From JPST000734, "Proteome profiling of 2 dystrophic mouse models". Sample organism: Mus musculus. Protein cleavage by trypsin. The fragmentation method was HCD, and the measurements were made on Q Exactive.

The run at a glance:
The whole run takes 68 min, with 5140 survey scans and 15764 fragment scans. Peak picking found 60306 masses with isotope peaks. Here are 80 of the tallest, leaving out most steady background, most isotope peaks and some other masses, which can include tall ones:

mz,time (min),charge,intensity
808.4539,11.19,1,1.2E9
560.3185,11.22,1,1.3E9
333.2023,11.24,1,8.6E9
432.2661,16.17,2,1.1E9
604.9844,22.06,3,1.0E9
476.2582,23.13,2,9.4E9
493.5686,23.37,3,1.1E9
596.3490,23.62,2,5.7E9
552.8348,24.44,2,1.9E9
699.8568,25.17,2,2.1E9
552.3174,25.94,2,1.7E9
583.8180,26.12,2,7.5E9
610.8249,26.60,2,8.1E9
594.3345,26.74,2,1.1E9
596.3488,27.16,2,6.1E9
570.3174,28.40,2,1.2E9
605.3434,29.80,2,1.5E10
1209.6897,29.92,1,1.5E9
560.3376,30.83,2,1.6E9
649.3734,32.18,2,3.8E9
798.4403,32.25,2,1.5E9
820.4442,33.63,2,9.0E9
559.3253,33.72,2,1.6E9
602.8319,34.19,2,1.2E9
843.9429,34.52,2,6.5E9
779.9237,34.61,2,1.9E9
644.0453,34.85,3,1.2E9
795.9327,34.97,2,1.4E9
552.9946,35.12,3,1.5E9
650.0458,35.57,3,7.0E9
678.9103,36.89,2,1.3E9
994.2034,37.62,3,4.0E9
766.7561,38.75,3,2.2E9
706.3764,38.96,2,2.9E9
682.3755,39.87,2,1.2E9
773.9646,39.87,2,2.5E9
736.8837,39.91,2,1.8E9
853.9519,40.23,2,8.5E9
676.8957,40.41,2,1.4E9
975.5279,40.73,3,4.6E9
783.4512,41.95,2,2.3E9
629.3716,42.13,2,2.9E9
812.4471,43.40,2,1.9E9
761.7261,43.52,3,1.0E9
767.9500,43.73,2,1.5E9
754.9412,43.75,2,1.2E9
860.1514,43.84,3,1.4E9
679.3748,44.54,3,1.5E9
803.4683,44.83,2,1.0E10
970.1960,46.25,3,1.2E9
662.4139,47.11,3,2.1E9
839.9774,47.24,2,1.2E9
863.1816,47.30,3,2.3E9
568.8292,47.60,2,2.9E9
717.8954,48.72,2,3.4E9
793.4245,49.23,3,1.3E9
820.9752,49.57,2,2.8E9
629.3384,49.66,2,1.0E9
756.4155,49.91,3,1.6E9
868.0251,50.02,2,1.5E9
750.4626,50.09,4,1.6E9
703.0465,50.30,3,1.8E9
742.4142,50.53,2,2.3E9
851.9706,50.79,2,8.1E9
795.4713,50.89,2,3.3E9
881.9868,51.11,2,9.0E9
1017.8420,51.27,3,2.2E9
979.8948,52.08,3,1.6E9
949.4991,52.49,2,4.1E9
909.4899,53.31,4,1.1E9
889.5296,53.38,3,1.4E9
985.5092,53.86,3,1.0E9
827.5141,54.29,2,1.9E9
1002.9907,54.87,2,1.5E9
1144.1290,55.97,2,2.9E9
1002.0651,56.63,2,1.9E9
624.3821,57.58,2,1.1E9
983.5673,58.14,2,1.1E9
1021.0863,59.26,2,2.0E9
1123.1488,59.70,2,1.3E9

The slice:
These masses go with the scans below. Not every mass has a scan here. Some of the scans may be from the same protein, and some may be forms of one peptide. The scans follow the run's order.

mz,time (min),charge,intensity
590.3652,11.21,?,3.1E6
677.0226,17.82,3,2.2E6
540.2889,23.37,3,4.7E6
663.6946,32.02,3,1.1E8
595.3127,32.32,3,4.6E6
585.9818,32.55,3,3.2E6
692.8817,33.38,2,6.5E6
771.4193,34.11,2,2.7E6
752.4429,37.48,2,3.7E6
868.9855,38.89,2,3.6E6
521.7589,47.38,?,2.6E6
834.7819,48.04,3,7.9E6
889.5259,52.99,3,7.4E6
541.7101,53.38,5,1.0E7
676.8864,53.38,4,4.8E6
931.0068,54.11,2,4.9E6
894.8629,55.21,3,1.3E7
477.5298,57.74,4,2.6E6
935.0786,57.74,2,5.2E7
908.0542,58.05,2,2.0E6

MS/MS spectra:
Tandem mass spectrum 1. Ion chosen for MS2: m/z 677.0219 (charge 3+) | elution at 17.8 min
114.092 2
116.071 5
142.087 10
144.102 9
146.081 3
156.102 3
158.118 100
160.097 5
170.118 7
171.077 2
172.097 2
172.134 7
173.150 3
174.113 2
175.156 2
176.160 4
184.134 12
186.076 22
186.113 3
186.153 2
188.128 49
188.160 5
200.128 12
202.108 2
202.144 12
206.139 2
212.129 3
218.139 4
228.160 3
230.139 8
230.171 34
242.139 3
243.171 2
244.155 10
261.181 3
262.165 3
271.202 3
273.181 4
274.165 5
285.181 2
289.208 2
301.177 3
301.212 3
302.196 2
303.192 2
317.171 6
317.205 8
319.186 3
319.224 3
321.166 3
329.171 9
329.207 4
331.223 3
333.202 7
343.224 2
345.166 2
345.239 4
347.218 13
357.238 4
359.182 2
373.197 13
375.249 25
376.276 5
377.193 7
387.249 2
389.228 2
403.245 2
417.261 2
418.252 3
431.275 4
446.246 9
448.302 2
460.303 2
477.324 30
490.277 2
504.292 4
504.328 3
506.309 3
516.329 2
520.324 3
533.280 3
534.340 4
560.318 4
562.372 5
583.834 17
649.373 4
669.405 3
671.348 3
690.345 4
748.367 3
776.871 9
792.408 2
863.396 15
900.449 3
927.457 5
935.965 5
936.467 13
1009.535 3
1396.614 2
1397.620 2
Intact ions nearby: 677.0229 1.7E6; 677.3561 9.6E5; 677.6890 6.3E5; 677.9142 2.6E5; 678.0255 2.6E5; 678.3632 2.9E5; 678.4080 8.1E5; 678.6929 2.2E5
What each peak is:
230.171 cleaved tag
289.208 a1
317.205 b1
376.276 y1
418.252 a2
446.246 b2
460.303 y2-NH3
477.324 y2
533.280 b3
583.834 y6^2
649.373 y4
671.348 parent-NH3^3
748.367 b6
776.871 b11^2
792.408 y11^2
863.396 b7
Best hit: [TMT6plex]-SESSGADC[Carbamidomethyl]K[TMT6plex]GDTK[TMT6plex], 0.99
Source protein: Density-regulated protein (Denr, Q9CQJ6)

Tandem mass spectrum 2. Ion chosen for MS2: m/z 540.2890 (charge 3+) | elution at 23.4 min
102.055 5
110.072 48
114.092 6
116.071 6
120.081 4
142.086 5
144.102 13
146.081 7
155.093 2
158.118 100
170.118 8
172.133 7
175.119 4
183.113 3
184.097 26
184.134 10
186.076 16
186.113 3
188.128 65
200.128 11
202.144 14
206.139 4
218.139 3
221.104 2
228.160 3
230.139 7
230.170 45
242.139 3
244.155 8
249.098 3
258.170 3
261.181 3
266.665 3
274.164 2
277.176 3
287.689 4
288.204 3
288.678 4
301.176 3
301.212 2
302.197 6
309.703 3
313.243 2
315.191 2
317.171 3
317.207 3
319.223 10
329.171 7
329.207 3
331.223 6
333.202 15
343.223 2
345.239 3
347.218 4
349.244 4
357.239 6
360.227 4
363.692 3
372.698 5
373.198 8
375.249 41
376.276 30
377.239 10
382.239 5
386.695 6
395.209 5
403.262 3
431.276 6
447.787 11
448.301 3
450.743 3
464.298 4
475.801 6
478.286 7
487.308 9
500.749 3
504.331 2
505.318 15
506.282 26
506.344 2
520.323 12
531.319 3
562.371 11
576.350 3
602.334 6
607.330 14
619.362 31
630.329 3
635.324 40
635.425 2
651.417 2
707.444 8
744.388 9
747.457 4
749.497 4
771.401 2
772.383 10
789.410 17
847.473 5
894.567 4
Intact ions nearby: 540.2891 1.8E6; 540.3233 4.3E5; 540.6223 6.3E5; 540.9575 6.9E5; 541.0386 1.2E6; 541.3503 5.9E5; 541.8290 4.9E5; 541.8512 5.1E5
What each peak is:
102.055 E immonium
110.072 H immonium
120.081 F immonium
230.170 cleaved tag
244.155 y2-H2O^2
301.176 y3-H2O^2
349.244 a1
376.276 y1
377.239 b1
386.695 b4^2
478.286 a2
487.308 y2-H2O
500.749 b5^2
505.318 y2
506.282 b2
602.334 y3-NH3
607.330 a3
619.362 y3
635.324 b3
744.388 a4
772.383 b4
847.473 y4
Best hit: [TMT6plex]-FEEHK[Succinyl]NEK[TMT6plex], 0.90
Source protein: NADH dehydrogenase [ubiquinone] 1 beta subcomplex subunit 9 (Ndufb9, Q9CQJ8)

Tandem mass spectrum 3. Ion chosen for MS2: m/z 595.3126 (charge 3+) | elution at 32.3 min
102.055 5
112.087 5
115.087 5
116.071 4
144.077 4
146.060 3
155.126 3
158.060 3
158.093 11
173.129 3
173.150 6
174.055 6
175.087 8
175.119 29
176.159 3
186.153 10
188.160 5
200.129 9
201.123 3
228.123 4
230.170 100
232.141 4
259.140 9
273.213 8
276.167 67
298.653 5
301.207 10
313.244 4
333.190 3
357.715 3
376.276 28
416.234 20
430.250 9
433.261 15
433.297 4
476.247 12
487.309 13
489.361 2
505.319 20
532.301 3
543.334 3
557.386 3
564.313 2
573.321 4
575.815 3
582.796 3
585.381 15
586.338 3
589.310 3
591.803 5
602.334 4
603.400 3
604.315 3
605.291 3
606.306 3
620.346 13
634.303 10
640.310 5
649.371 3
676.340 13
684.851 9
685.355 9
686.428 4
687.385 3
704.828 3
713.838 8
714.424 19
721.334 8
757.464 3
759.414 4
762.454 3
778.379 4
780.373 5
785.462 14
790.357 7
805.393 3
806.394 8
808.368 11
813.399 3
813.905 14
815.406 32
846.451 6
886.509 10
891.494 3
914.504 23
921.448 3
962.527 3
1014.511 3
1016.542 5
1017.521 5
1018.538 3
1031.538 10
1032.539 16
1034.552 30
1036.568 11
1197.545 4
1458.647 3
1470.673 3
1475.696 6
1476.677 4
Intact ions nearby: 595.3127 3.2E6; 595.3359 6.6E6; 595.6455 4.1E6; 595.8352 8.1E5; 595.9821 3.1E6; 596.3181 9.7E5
What each peak is:
102.055 E immonium
112.087 R-NH3 immonium
230.170 cleaved tag
273.213 a1
301.207 b1
376.276 y1
416.234 b2
487.309 y2-H2O
505.319 y2
532.301 y7^2
575.815 y8^2
582.796 b8^2
589.310 parent-H2O^3
602.334 y3-H2O
606.306 a3
620.346 y3
634.303 b3
640.310 b9^2
676.340 y9-NH3^2
684.851 y9^2
685.355 y9^2 iso1
704.828 b10^2
721.334 b4
759.414 y4-NH3
780.373 a5
790.357 b5-H2O
808.368 b5
846.451 y5-NH3
921.448 b6
Best hit: [TMT6plex]-ADW[Dioxidation]SSLSRDEK[TMT6plex], 0.90
Source protein: Cytochrome c oxidase subunit 4 isoform 1, mitochondrial (Cox4i1, P19783)

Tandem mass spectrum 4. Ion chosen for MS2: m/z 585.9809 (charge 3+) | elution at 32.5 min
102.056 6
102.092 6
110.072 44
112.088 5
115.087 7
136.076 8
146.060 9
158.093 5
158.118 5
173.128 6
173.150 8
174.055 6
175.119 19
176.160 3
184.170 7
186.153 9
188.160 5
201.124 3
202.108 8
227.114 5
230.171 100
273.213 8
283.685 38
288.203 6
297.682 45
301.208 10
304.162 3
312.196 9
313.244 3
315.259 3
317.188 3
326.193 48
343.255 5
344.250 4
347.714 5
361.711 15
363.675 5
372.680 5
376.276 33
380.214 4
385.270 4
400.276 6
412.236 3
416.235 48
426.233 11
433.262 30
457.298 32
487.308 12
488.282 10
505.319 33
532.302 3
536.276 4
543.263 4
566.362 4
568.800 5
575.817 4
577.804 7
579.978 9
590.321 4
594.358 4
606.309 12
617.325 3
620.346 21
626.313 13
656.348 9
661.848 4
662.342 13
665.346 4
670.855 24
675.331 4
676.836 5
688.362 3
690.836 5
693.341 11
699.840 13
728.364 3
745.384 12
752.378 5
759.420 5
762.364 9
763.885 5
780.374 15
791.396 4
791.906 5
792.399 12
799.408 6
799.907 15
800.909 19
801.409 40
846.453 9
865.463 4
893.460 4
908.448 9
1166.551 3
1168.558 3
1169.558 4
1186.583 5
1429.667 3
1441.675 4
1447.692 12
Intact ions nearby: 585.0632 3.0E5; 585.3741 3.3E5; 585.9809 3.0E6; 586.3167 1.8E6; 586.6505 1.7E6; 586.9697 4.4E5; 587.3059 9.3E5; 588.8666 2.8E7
Compared with scan 3, the neutral mass is about 28.00 Da lighter. Shared peaks include scan 3's b1, b2, y1, y2, y3, y7^2 and y8^2. Shifted by that mass, divided by the ion's charge: scan 3's b3 to 606.309, b4 to 693.341, b5 to 780.374, b6 to 893.460, b8^2 to 568.800.
What each peak is:
102.056 E immonium
112.088 R-NH3 immonium
230.171 cleaved tag
273.213 a1
301.208 b1
376.276 y1
380.214 y4-NH3^2
416.235 b2
487.308 y2-H2O
505.319 y2
532.302 y7^2
568.800 b8^2
575.817 y8^2
579.978 parent-H2O^3
606.309 b3
620.346 y3
626.313 b9^2
661.848 y9-H2O^2
662.342 y9-NH3^2
665.346 a4
670.855 y9^2
675.331 b4-H2O
690.836 b10^2
693.341 b4
728.364 y10^2
752.378 a5
759.420 y4-NH3
762.364 b5-H2O
780.374 b5
846.453 y5-NH3
865.463 a6
893.460 b6
Best hit: [TMT6plex]-ADW[Trp->Kynurenin]SSLSRDEK[TMT6plex], 0.90
Source protein: Cytochrome c oxidase subunit 4 isoform 1, mitochondrial (Cox4i1, P19783)

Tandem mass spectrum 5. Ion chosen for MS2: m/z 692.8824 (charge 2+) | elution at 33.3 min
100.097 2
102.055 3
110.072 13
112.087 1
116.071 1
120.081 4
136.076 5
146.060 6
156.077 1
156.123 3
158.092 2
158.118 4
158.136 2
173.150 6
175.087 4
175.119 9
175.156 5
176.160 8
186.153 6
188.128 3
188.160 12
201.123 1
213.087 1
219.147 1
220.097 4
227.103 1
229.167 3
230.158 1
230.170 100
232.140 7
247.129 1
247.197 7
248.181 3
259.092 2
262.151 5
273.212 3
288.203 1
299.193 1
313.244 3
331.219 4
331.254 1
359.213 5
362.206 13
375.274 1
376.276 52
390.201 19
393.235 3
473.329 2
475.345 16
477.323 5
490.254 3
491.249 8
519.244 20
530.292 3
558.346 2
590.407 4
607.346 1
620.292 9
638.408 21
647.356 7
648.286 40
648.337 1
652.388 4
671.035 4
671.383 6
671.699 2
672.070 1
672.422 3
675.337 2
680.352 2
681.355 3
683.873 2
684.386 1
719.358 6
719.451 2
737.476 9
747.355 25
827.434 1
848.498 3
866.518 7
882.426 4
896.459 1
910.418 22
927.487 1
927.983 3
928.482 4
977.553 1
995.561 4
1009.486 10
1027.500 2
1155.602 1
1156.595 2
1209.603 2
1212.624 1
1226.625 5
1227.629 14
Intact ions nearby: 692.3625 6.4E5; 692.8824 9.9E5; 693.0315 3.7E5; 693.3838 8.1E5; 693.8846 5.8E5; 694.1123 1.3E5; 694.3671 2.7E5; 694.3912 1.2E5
What each peak is:
102.055 E immonium
136.076 Y immonium
230.170 cleaved tag
259.092 internal-EE
362.206 a1
376.276 y1
390.201 b1
475.345 y2
491.249 a2
519.244 b2
620.292 a3
638.408 y3
648.286 b3
683.873 parent-H2O^2
719.358 a4
737.476 y4
747.355 b4
866.518 y5
882.426 a5
910.418 b5
977.553 y6-H2O
995.561 y6
1009.486 b6
Best hit: [TMT6plex]-C[Carbamidomethyl]EEVYVK[TMT6plex], 0.99
Source protein: Filamin-C (Flnc, Q8VHX6)

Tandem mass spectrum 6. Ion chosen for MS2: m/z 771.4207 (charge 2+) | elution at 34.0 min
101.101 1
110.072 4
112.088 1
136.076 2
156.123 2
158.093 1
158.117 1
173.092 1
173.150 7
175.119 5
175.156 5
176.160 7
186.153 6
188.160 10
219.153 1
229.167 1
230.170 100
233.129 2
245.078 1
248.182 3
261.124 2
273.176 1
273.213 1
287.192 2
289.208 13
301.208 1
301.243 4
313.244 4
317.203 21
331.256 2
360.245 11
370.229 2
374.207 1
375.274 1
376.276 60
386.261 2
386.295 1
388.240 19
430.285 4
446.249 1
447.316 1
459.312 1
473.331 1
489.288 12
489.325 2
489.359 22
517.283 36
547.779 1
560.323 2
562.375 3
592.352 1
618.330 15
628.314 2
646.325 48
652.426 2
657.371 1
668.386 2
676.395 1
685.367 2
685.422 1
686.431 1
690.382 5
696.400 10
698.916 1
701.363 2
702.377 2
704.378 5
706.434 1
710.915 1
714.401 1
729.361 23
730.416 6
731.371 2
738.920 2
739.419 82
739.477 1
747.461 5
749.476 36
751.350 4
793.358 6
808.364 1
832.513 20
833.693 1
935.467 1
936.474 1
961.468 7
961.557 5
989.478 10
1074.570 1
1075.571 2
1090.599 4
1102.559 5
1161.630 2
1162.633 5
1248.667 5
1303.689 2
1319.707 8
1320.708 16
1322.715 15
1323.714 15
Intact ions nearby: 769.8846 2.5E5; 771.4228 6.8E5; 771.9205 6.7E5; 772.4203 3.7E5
What each peak is:
136.076 Y immonium
230.170 cleaved tag
289.208 a1
317.203 b1
360.245 a2
370.229 b2-H2O
374.207 internal-PYL
376.276 y1
388.240 b2
489.288 a3
489.359 y2
517.283 b3
618.330 a4
628.314 b4-H2O
646.325 b4
652.426 y3
729.361 b5-CH4SO
739.419 parent-CH4SO^2
749.476 y4
793.358 b5
832.513 y5-CH4SO
961.557 y6-CH4SO
989.478 b7-CH4SO
1090.599 y7-CH4SO
1102.559 b8-CH4SO
1161.630 y8-CH4SO
Best hit: [TMT6plex]-SAEEM[Oxidation]PYLK[TMT6plex], 0.99
Source protein: 6-phosphofructo-2-kinase/fructose-2, 6-biphosphatase 3 splice variant 2 (Pfkfb3, A7UAK5)

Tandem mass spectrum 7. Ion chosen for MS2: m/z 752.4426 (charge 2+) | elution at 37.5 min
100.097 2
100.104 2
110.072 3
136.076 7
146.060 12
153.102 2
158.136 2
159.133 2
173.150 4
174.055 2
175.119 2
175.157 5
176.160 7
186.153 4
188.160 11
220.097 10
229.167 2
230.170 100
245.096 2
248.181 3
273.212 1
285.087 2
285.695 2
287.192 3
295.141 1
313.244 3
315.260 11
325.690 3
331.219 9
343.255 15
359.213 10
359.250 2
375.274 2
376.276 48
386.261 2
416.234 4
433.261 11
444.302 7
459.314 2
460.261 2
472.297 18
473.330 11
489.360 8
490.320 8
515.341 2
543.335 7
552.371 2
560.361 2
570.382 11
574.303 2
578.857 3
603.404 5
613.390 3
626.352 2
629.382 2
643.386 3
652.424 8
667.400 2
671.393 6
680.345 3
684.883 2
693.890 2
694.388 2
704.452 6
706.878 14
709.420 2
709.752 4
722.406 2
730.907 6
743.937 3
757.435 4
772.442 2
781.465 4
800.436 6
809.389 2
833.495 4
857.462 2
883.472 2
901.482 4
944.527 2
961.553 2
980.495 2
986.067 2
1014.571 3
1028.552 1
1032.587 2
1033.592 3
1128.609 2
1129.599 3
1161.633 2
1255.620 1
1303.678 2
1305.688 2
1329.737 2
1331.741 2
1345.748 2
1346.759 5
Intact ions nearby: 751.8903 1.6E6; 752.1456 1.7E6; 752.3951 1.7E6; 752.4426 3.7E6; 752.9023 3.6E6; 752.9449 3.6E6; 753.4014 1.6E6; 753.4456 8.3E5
What each peak is:
230.170 cleaved tag
315.260 a1
343.255 b1
359.250 y1-NH3
376.276 y1
444.302 a2
472.297 b2
490.320 y2
515.341 a3
543.335 b3
603.404 y3
671.393 b4
704.452 y4
743.937 parent-NH3^2
772.442 a5
800.436 b5
833.495 y5
883.472 b6-H2O
901.482 b6
944.527 y6-NH3
961.553 y6
1014.571 b7
1032.587 y7
1128.609 b8
1161.633 y8
Best hit: [TMT6plex]-LEAQETLNK[TMT6plex], 0.99
Source protein: Golgi integral membrane protein 4 (Golim4, Q8BXA1)

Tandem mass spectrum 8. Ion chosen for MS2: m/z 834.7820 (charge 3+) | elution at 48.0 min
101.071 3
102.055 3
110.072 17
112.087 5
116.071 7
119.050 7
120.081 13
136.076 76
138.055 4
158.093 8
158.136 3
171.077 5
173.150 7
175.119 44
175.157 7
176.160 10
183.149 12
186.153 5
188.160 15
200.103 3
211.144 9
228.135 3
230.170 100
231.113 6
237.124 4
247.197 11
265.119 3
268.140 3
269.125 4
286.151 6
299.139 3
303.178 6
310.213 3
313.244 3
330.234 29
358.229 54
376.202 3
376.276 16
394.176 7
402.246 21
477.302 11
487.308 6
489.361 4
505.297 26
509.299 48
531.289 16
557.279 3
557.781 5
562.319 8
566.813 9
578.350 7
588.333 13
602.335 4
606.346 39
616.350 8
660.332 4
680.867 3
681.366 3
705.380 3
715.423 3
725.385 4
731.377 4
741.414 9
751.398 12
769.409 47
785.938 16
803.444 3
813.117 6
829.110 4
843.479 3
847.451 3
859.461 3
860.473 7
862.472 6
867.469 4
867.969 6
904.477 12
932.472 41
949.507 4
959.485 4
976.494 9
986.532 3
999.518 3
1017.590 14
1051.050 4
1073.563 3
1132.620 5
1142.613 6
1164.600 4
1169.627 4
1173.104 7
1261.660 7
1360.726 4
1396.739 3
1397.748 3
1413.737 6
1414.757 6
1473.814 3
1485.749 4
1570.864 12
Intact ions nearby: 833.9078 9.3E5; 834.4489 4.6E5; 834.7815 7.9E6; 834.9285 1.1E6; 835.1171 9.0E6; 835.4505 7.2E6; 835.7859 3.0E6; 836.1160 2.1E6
What each peak is:
101.071 Q immonium
102.055 E immonium
112.087 R-NH3 immonium
120.081 F immonium
136.076 Y immonium
158.093 y1-NH3
175.119 y1
183.149 internal-PL-CO
211.144 internal-PL
228.135 internal-VQ
230.170 cleaved tag
237.124 internal-TY-CO
265.119 internal-TY
286.151 y2-NH3
303.178 y2
310.213 internal-PLV
330.234 a1
358.229 b1
402.246 y3
477.302 a2
487.308 internal-K[TMT6plex]E
505.297 b2
509.299 y6^2
531.289 y4
566.813 y7^2
578.350 a3
588.333 b3-H2O
602.335 internal-EDK[TMT6plex]
606.346 b3
616.350 internal-K[TMT6plex]EE
660.332 y5
680.867 y9^2
681.366 y9^2 iso1
715.423 internal-K[TMT6plex]EEV
731.377 internal-EDK[TMT6plex]E
741.414 a4
751.398 b4-H2O
769.409 b4
785.938 y11^2
829.110 parent-NH3^3
867.469 y12^2
867.969 y12^2 iso1
904.477 a5
932.472 b5
986.532 b12^2
999.518 y14^2
1017.590 y6
1051.050 b13^2
1132.620 y7
1142.613 b7
1261.660 y8
1360.726 y9
1473.814 y10
1485.749 b10
1570.864 y11
Best hit: [TMT6plex]-QFTYYPLVEDK[TMT6plex]EEVQR, 0.99
Source protein: Nuclear factor NF-kappa-B p100 subunit (Nfkb2, Q9WTK5)

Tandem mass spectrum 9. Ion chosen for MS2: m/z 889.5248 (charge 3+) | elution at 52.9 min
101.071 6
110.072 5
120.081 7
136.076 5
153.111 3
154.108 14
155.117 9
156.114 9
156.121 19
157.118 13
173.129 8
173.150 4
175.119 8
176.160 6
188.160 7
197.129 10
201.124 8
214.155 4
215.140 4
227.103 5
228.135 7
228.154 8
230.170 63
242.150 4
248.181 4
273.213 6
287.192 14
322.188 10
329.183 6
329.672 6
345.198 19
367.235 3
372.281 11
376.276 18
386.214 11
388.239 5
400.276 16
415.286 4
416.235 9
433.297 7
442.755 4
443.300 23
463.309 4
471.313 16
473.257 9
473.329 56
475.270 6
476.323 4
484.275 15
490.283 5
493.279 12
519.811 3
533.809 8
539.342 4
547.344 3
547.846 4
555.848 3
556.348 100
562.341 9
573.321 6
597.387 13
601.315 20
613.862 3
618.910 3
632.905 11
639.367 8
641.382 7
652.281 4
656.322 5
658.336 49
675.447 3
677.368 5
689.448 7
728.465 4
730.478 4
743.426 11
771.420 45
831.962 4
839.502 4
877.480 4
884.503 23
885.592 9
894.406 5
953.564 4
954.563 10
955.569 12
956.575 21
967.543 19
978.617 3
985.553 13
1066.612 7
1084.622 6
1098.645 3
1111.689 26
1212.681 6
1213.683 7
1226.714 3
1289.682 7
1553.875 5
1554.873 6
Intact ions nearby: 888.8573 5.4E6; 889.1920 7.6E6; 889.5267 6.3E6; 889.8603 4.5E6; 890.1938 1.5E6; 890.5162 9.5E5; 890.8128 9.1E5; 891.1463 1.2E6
What each peak is:
101.071 Q immonium
230.170 cleaved tag
329.183 internal-TVQ
345.198 b1
376.276 y1
388.239 a2
416.235 b2
473.257 b3
473.329 y2
573.321 a4
601.315 b4
641.382 internal-PEGK[TMT6plex]
658.336 b5
743.426 a6
771.420 b6
884.503 b7
967.543 b8-H2O
985.553 b8
1066.612 b9-H2O
1084.622 b9
1212.681 b10
1213.683 b10 iso1
1553.875 b13
1554.873 b13 iso1
Best hit: [TMT6plex]-DAGQGLLTVQILDPEGK[TMT6plex]PK[TMT6plex], 0.90
Source protein: Filamin-C (Flnc, Q8VHX6)

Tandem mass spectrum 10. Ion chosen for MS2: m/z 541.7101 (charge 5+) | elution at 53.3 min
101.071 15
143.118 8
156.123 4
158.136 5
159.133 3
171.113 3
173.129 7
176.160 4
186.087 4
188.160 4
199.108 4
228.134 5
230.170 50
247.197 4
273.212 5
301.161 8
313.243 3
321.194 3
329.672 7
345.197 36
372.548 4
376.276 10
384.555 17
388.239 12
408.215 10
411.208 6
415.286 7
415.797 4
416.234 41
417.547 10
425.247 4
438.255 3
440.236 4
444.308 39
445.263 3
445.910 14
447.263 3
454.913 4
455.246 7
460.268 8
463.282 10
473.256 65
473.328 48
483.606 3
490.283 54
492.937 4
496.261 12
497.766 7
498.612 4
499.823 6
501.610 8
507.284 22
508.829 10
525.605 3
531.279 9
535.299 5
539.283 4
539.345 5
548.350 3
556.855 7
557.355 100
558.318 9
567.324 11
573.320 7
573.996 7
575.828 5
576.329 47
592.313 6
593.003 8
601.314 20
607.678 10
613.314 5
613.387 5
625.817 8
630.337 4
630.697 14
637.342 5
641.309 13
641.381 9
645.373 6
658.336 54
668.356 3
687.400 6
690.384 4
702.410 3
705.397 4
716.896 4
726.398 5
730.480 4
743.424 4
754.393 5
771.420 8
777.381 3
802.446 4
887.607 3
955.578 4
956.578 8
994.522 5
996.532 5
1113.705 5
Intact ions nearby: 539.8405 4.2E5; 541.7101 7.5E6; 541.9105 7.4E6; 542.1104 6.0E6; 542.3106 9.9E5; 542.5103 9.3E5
Against scan 9, this peptide measures about 37.96 Da heavier. The peaks in common include that scan's b1, b2, b3, b4, b5, b6, y1 and y2.
What each peak is:
101.071 Q immonium
143.118 internal-GL-CO
171.113 internal-GL
186.087 internal-GQ
228.134 internal-VQ
230.170 cleaved tag
345.197 b1
376.276 y1
388.239 a2
415.286 internal-GK[TMT6plex]
415.797 y3^2
416.234 b2
444.308 y4^2
445.263 a3
447.263 y16^5
455.246 b3-H2O
473.256 b3
473.328 y2
499.823 y5-H2O^2
508.829 y5^2
548.350 y6-H2O^2
557.355 y6^2
573.320 a4
573.996 y11^3
601.314 b4
607.678 y12^3
630.337 a5
641.309 b5-NH3
641.381 internal-PEGK[TMT6plex]
645.373 y13^3
658.336 b5
690.384 y8^2
743.424 a6
754.393 b6-NH3
771.420 b6
802.446 y10-NH3^2
887.607 y4
1113.705 y6
Best hit: [TMT6plex]-DAGQGLLTVQILDPEGK[TMT6plex]PK[TMT6plex] plus a calcium ion in place of two protons (+37.947 Da), site not determined, 0.90
Source protein: Filamin-C (Flnc, Q8VHX6)

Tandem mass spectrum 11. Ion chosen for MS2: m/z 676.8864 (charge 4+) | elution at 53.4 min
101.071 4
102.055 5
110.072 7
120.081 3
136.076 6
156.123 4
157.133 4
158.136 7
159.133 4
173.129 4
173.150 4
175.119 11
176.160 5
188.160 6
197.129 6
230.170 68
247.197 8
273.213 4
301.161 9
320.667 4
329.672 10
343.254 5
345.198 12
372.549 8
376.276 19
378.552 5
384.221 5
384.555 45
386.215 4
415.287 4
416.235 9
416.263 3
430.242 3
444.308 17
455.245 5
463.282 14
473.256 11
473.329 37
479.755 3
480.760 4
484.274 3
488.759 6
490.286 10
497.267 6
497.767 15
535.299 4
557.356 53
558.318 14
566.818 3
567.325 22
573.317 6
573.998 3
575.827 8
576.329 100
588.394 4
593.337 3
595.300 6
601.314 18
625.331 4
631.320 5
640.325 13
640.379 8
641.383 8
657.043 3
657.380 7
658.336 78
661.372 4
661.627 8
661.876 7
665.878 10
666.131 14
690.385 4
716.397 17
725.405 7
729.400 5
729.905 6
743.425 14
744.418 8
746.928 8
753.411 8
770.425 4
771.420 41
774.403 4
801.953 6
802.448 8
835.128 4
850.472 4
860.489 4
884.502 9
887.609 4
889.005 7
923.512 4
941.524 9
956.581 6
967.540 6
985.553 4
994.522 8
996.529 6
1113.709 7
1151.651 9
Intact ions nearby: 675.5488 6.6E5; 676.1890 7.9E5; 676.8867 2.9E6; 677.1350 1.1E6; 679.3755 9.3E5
The same neutral mass as scan 10, in a different charge state and at about the same time. A modification may sit on another residue here, which would move the fragments between the two sites. Recurring here: that scan's b5, b6, y1, y2, y4, y4^2, y8^2 and y11^3.
What each peak is:
101.071 Q immonium
230.170 cleaved tag
345.198 b1
376.276 y1
384.555 y6^3
415.287 internal-GK[TMT6plex]
416.235 b2
444.308 y4^2
455.245 b3-H2O
473.256 b3
473.329 y2
567.325 y6-H2O^2
573.317 a4
573.998 y11^3
576.329 y6^2
601.314 b4
625.331 y7-NH3^2
640.325 b5-H2O
658.336 b5
690.385 y8^2
743.425 a6
746.928 y9^2
753.411 b6-H2O
771.420 b6
801.953 y10-H2O^2
802.448 y10-NH3^2
860.489 y11^2
884.502 b7
887.609 y4
985.553 b8
1151.651 y6
Best hit: [TMT6plex]-DAGQGLLTVQILDPEGK[TMT6plex]PK[TMT6plex] plus a calcium ion in place of two protons (+37.947 Da), site not determined, 0.90
Source protein: Filamin-C (Flnc, Q8VHX6)

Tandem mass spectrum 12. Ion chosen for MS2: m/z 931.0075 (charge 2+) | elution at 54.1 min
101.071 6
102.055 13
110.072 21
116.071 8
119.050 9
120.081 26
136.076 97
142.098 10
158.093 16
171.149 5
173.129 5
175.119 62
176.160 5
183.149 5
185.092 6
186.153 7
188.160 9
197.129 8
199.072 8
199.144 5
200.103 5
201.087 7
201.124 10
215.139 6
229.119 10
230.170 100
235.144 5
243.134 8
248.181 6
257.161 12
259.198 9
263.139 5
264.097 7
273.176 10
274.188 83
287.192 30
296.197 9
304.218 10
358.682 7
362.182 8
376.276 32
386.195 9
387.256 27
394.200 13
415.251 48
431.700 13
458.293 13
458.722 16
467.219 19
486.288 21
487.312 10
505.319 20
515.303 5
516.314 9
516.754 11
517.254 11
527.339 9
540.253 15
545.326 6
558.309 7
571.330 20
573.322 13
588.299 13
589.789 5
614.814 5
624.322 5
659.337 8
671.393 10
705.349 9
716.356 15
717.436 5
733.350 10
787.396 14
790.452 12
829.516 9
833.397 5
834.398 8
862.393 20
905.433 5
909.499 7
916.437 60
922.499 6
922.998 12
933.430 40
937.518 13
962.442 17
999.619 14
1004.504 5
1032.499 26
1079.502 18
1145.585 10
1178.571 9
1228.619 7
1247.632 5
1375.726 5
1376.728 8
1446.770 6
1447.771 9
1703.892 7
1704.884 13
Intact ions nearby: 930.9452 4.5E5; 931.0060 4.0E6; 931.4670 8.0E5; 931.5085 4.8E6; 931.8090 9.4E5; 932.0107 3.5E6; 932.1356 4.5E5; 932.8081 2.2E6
What each peak is:
101.071 Q immonium
102.055 E immonium
158.093 y1-NH3
175.119 y1
230.170 cleaved tag
257.161 y2-NH3
259.198 a1
274.188 y2
287.192 b1
387.256 a2
415.251 b2
458.293 a3
486.288 b3
516.314 y4
545.326 a4
573.322 b4
733.350 b5
829.516 y7
834.398 a6
862.393 b6
905.433 a7
922.499 parent-NH3^2
922.998 parent-NH3^2 iso1
933.430 b7
999.619 y9
1004.504 a8
1032.499 b8
1145.585 b9
1228.619 b10-H2O
1375.726 y12
1376.728 y12 iso1
1446.770 y13
1447.771 y13 iso1
Best hit: [TMT6plex]-GQASC[Carbamidomethyl]EAVLTVLEVR, 0.99
Source protein: Striated muscle-specific serine/threonine-protein kinase (Speg, Q62407)

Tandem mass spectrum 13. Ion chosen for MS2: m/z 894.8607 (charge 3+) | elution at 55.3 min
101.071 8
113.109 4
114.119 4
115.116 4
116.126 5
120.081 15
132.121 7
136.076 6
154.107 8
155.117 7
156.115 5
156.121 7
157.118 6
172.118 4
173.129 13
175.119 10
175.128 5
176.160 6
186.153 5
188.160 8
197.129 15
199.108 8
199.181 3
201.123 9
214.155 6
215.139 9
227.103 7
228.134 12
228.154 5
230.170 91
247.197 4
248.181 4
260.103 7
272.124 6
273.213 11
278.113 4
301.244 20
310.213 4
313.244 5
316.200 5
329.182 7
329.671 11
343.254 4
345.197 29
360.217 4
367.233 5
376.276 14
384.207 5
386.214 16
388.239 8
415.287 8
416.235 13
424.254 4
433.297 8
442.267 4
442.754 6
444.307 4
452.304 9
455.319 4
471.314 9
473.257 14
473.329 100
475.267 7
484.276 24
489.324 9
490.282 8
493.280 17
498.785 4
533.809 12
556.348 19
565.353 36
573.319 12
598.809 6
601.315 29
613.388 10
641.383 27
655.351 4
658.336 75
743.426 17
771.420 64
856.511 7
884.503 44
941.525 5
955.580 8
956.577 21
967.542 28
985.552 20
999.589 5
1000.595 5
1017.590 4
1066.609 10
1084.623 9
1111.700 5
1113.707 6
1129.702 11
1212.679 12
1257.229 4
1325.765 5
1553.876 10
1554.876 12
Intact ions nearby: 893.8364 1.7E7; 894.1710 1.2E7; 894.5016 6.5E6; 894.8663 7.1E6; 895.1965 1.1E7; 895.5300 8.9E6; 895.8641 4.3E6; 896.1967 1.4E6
Compared with scan 9, the neutral mass is about 16.01 Da heavier. Shared peaks include scan 9's b6, b7, b8, b9, b10, b13, y1 and y2.
What each peak is:
101.071 Q immonium
173.129 internal-TV-CO
197.129 internal-LT-H2O
201.123 internal-TV
215.139 internal-LT
228.134 internal-VQ
230.170 cleaved tag
329.182 internal-TVQ
345.197 b1
376.276 y1
388.239 a2
415.287 internal-GK[TMT6plex]
416.235 b2
442.267 internal-LTVQ
444.307 y4^2
455.319 y2-H2O
473.257 b3
473.329 y2
556.348 y6-H2O^2
565.353 y6^2
573.319 a4
601.315 b4
641.383 internal-EGK[TMT6plex]P
658.336 b5
743.426 a6
771.420 b6
856.511 a7
884.503 b7
956.577 y13^2
967.542 b8-H2O
985.552 b8
1066.609 b9-H2O
1084.623 b9
1129.702 y6
1212.679 b10
1325.765 b11
1553.876 b13
1554.876 b13 iso1
Best hit: [TMT6plex]-DAGQGLLTVQILDP[Oxidation]EGK[TMT6plex]PK[TMT6plex], 0.65; or [TMT6plex]-DAGQGLLTVQILDPEGK[TMT6plex]P[Oxidation]K[TMT6plex], 0.05; or anything else, 0.30
Localization is not certain.
Source protein: Filamin-C (Flnc, Q8VHX6), if the peptide is right

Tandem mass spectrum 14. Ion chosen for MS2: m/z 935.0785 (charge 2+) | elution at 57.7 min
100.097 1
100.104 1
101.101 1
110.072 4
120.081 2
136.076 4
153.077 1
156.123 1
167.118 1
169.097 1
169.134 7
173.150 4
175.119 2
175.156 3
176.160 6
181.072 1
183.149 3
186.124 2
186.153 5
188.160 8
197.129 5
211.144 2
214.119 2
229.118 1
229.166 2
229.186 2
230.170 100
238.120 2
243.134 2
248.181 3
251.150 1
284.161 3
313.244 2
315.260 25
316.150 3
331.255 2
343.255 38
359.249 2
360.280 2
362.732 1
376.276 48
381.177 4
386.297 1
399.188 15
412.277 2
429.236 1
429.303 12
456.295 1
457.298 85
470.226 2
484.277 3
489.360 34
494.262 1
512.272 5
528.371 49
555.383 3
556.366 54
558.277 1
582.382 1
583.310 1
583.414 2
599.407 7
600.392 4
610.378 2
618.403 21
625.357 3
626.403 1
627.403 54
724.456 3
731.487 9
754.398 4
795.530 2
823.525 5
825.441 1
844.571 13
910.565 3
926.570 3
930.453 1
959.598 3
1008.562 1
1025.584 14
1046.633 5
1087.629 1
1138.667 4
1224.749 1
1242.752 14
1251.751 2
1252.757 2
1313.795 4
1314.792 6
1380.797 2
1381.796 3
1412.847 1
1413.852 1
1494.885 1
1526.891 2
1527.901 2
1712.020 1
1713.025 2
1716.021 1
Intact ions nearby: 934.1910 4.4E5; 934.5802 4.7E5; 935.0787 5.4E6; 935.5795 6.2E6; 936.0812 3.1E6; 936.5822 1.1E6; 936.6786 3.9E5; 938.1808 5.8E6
What each peak is:
169.097 internal-AP
169.134 internal-PV-CO
186.124 internal-NV-CO
197.129 internal-PV
214.119 internal-NV
229.118 internal-DI
230.170 cleaved tag
243.134 internal-IE
284.161 internal-PVS
315.260 a1
316.150 internal-SDI
343.255 b1
359.249 y1-NH3
376.276 y1
399.188 internal-PVSD
429.236 internal-SDII
429.303 a2
457.298 b2
489.360 y2
512.272 internal-PVSDI
528.371 a3
556.366 b3
599.407 a4
600.392 y3-H2O
610.378 b4-NH3
618.403 y3
625.357 internal-PVSDII
627.403 b4
724.456 b5
731.487 y4
795.530 a6
823.525 b6
844.571 y5
910.565 b7
926.570 parent-NH3^2
959.598 y6
1008.562 b8-NH3
1025.584 b8
1046.633 y7
1138.667 b9
1224.749 y9-H2O
1242.752 y9
1251.751 b10
1252.757 b10 iso1
1313.795 y10
1314.792 y10 iso1
1380.797 b11
1381.796 b11 iso1
1412.847 y11
1413.852 y11 iso1
1526.891 y12
1527.901 y12 iso1
Best hit: [TMT6plex]-LNVAPVSDIIEIK[TMT6plex], 0.99
Source protein: Electron transfer flavoprotein subunit alpha, mitochondrial (Etfa, Q99LC5)

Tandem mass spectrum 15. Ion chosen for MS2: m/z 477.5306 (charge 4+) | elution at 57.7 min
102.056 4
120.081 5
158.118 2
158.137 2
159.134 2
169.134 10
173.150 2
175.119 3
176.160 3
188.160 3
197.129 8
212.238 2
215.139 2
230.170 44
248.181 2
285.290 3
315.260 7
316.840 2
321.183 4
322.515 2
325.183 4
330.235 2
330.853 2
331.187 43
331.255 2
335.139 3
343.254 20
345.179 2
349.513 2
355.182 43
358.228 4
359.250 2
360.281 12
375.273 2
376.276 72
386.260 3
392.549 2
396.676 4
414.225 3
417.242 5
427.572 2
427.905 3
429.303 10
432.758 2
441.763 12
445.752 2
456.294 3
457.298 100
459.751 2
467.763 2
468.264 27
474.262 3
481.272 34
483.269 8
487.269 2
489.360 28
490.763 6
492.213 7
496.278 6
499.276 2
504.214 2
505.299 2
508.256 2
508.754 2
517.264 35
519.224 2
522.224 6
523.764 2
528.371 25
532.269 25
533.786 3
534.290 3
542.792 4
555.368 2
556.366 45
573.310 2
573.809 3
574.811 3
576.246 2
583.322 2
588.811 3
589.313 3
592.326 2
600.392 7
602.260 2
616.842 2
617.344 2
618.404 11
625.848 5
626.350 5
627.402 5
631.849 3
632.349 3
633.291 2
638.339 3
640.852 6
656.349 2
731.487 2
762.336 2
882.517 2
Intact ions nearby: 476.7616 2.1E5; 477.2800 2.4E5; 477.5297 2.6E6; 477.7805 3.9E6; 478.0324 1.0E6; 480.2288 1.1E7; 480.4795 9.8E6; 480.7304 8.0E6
What each peak is: no ion series assigned
Best hit: unknown

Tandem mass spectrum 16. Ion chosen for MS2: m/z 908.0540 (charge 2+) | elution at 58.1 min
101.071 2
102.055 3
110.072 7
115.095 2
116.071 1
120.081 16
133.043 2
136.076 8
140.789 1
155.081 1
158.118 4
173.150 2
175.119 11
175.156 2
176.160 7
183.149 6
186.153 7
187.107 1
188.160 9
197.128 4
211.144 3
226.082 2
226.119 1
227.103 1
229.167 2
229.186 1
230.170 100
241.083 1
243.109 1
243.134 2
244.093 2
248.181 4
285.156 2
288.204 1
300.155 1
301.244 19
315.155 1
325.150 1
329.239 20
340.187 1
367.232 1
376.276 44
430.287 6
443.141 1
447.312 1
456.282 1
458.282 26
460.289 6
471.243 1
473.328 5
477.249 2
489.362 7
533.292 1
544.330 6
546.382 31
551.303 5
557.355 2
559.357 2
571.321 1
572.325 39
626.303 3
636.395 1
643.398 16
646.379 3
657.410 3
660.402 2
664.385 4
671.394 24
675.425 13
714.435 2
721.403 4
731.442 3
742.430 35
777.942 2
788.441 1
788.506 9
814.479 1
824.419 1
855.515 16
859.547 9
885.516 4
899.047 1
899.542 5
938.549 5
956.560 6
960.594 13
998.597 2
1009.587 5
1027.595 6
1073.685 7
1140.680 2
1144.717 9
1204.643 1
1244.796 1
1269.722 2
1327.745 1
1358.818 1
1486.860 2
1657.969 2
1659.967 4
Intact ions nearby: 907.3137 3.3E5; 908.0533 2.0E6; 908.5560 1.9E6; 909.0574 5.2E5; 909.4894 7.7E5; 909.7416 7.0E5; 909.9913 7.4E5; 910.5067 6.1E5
What each peak is:
102.055 E immonium
226.082 internal-EN-H2O
230.170 cleaved tag
243.134 internal-LE
244.093 internal-EN
285.156 internal-NVA
300.155 internal-LEG
301.244 a1
329.239 b1
376.276 y1
430.287 a2
458.282 b2
489.362 y2
544.330 a3
546.382 y3
572.325 b3
643.398 a4
657.410 y4-H2O
671.394 b4
675.425 y4
714.435 a5
742.430 b5
788.506 y5
855.515 b6
859.547 y6
899.047 parent-H2O^2
899.542 parent-NH3^2
938.549 b7-H2O
956.560 b7
960.594 y7
1009.587 b8-H2O
1027.595 b8
1073.685 y8
1140.680 b9
1144.717 y9
1269.722 b10
1486.860 y12
Best hit: [TMT6plex]-VENVAITALEGLK[TMT6plex], 0.99
Source protein: Creatine kinase S-type, mitochondrial (Ckmt2, Q6P8J7)

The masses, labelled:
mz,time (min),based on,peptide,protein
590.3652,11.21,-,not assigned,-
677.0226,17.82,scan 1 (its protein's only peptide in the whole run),[TMT6plex]-SESSGADC[Carbamidomethyl]K[TMT6plex]GDTK[TMT6plex],Denr (rests on one peptide)
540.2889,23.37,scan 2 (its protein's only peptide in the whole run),[TMT6plex]-FEEHK[Succinyl]NEK[TMT6plex],Ndufb9 (rests on one peptide)
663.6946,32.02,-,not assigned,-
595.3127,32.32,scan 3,[TMT6plex]-ADW[Dioxidation]SSLSRDEK[TMT6plex],Cox4i1
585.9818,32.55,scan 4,[TMT6plex]-ADW[Trp->Kynurenin]SSLSRDEK[TMT6plex],Cox4i1
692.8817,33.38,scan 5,[TMT6plex]-C[Carbamidomethyl]EEVYVK[TMT6plex],Flnc
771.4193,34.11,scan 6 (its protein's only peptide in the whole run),[TMT6plex]-SAEEM[Oxidation]PYLK[TMT6plex],Pfkfb3 (rests on one peptide)
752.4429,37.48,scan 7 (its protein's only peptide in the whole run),[TMT6plex]-LEAQETLNK[TMT6plex],Golim4 (rests on one peptide)
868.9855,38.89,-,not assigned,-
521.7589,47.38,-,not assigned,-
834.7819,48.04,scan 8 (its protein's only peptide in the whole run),[TMT6plex]-QFTYYPLVEDK[TMT6plex]EEVQR,Nfkb2 (rests on one peptide)
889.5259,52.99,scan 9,[TMT6plex]-DAGQGLLTVQILDPEGK[TMT6plex]PK[TMT6plex],Flnc
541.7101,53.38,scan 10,"[TMT6plex]-DAGQGLLTVQILDPEGK[TMT6plex]PK[TMT6plex], carrying a calcium ion in place of two protons (+37.947 Da) at an undetermined site",Flnc
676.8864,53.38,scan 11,[TMT6plex]-DAGQGLLTVQILDPEGK[TMT6plex]PK[TMT6plex] with a calcium ion in place of two protons (+37.947 Da); the site is not settled,Flnc
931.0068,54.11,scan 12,[TMT6plex]-GQASC[Carbamidomethyl]EAVLTVLEVR,Speg
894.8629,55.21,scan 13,[TMT6plex]-DAGQGLLTVQILDP[Oxidation]EGK[TMT6plex]PK[TMT6plex] (uncertain),"Flnc, if the peptide is right"
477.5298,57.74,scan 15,not assigned,-
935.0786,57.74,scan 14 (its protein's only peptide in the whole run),[TMT6plex]-LNVAPVSDIIEIK[TMT6plex],Etfa (rests on one peptide)
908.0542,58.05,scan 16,[TMT6plex]-VENVAITALEGLK[TMT6plex],Ckmt2

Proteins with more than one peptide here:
- Scans 5, 9, 10 and 11: 2 peptides of Filamin-C (Flnc, Q8VHX6). These scans cover residues 1569-1587 and 2680-2686 of its 2726 residues. Scan 13 may belong here too.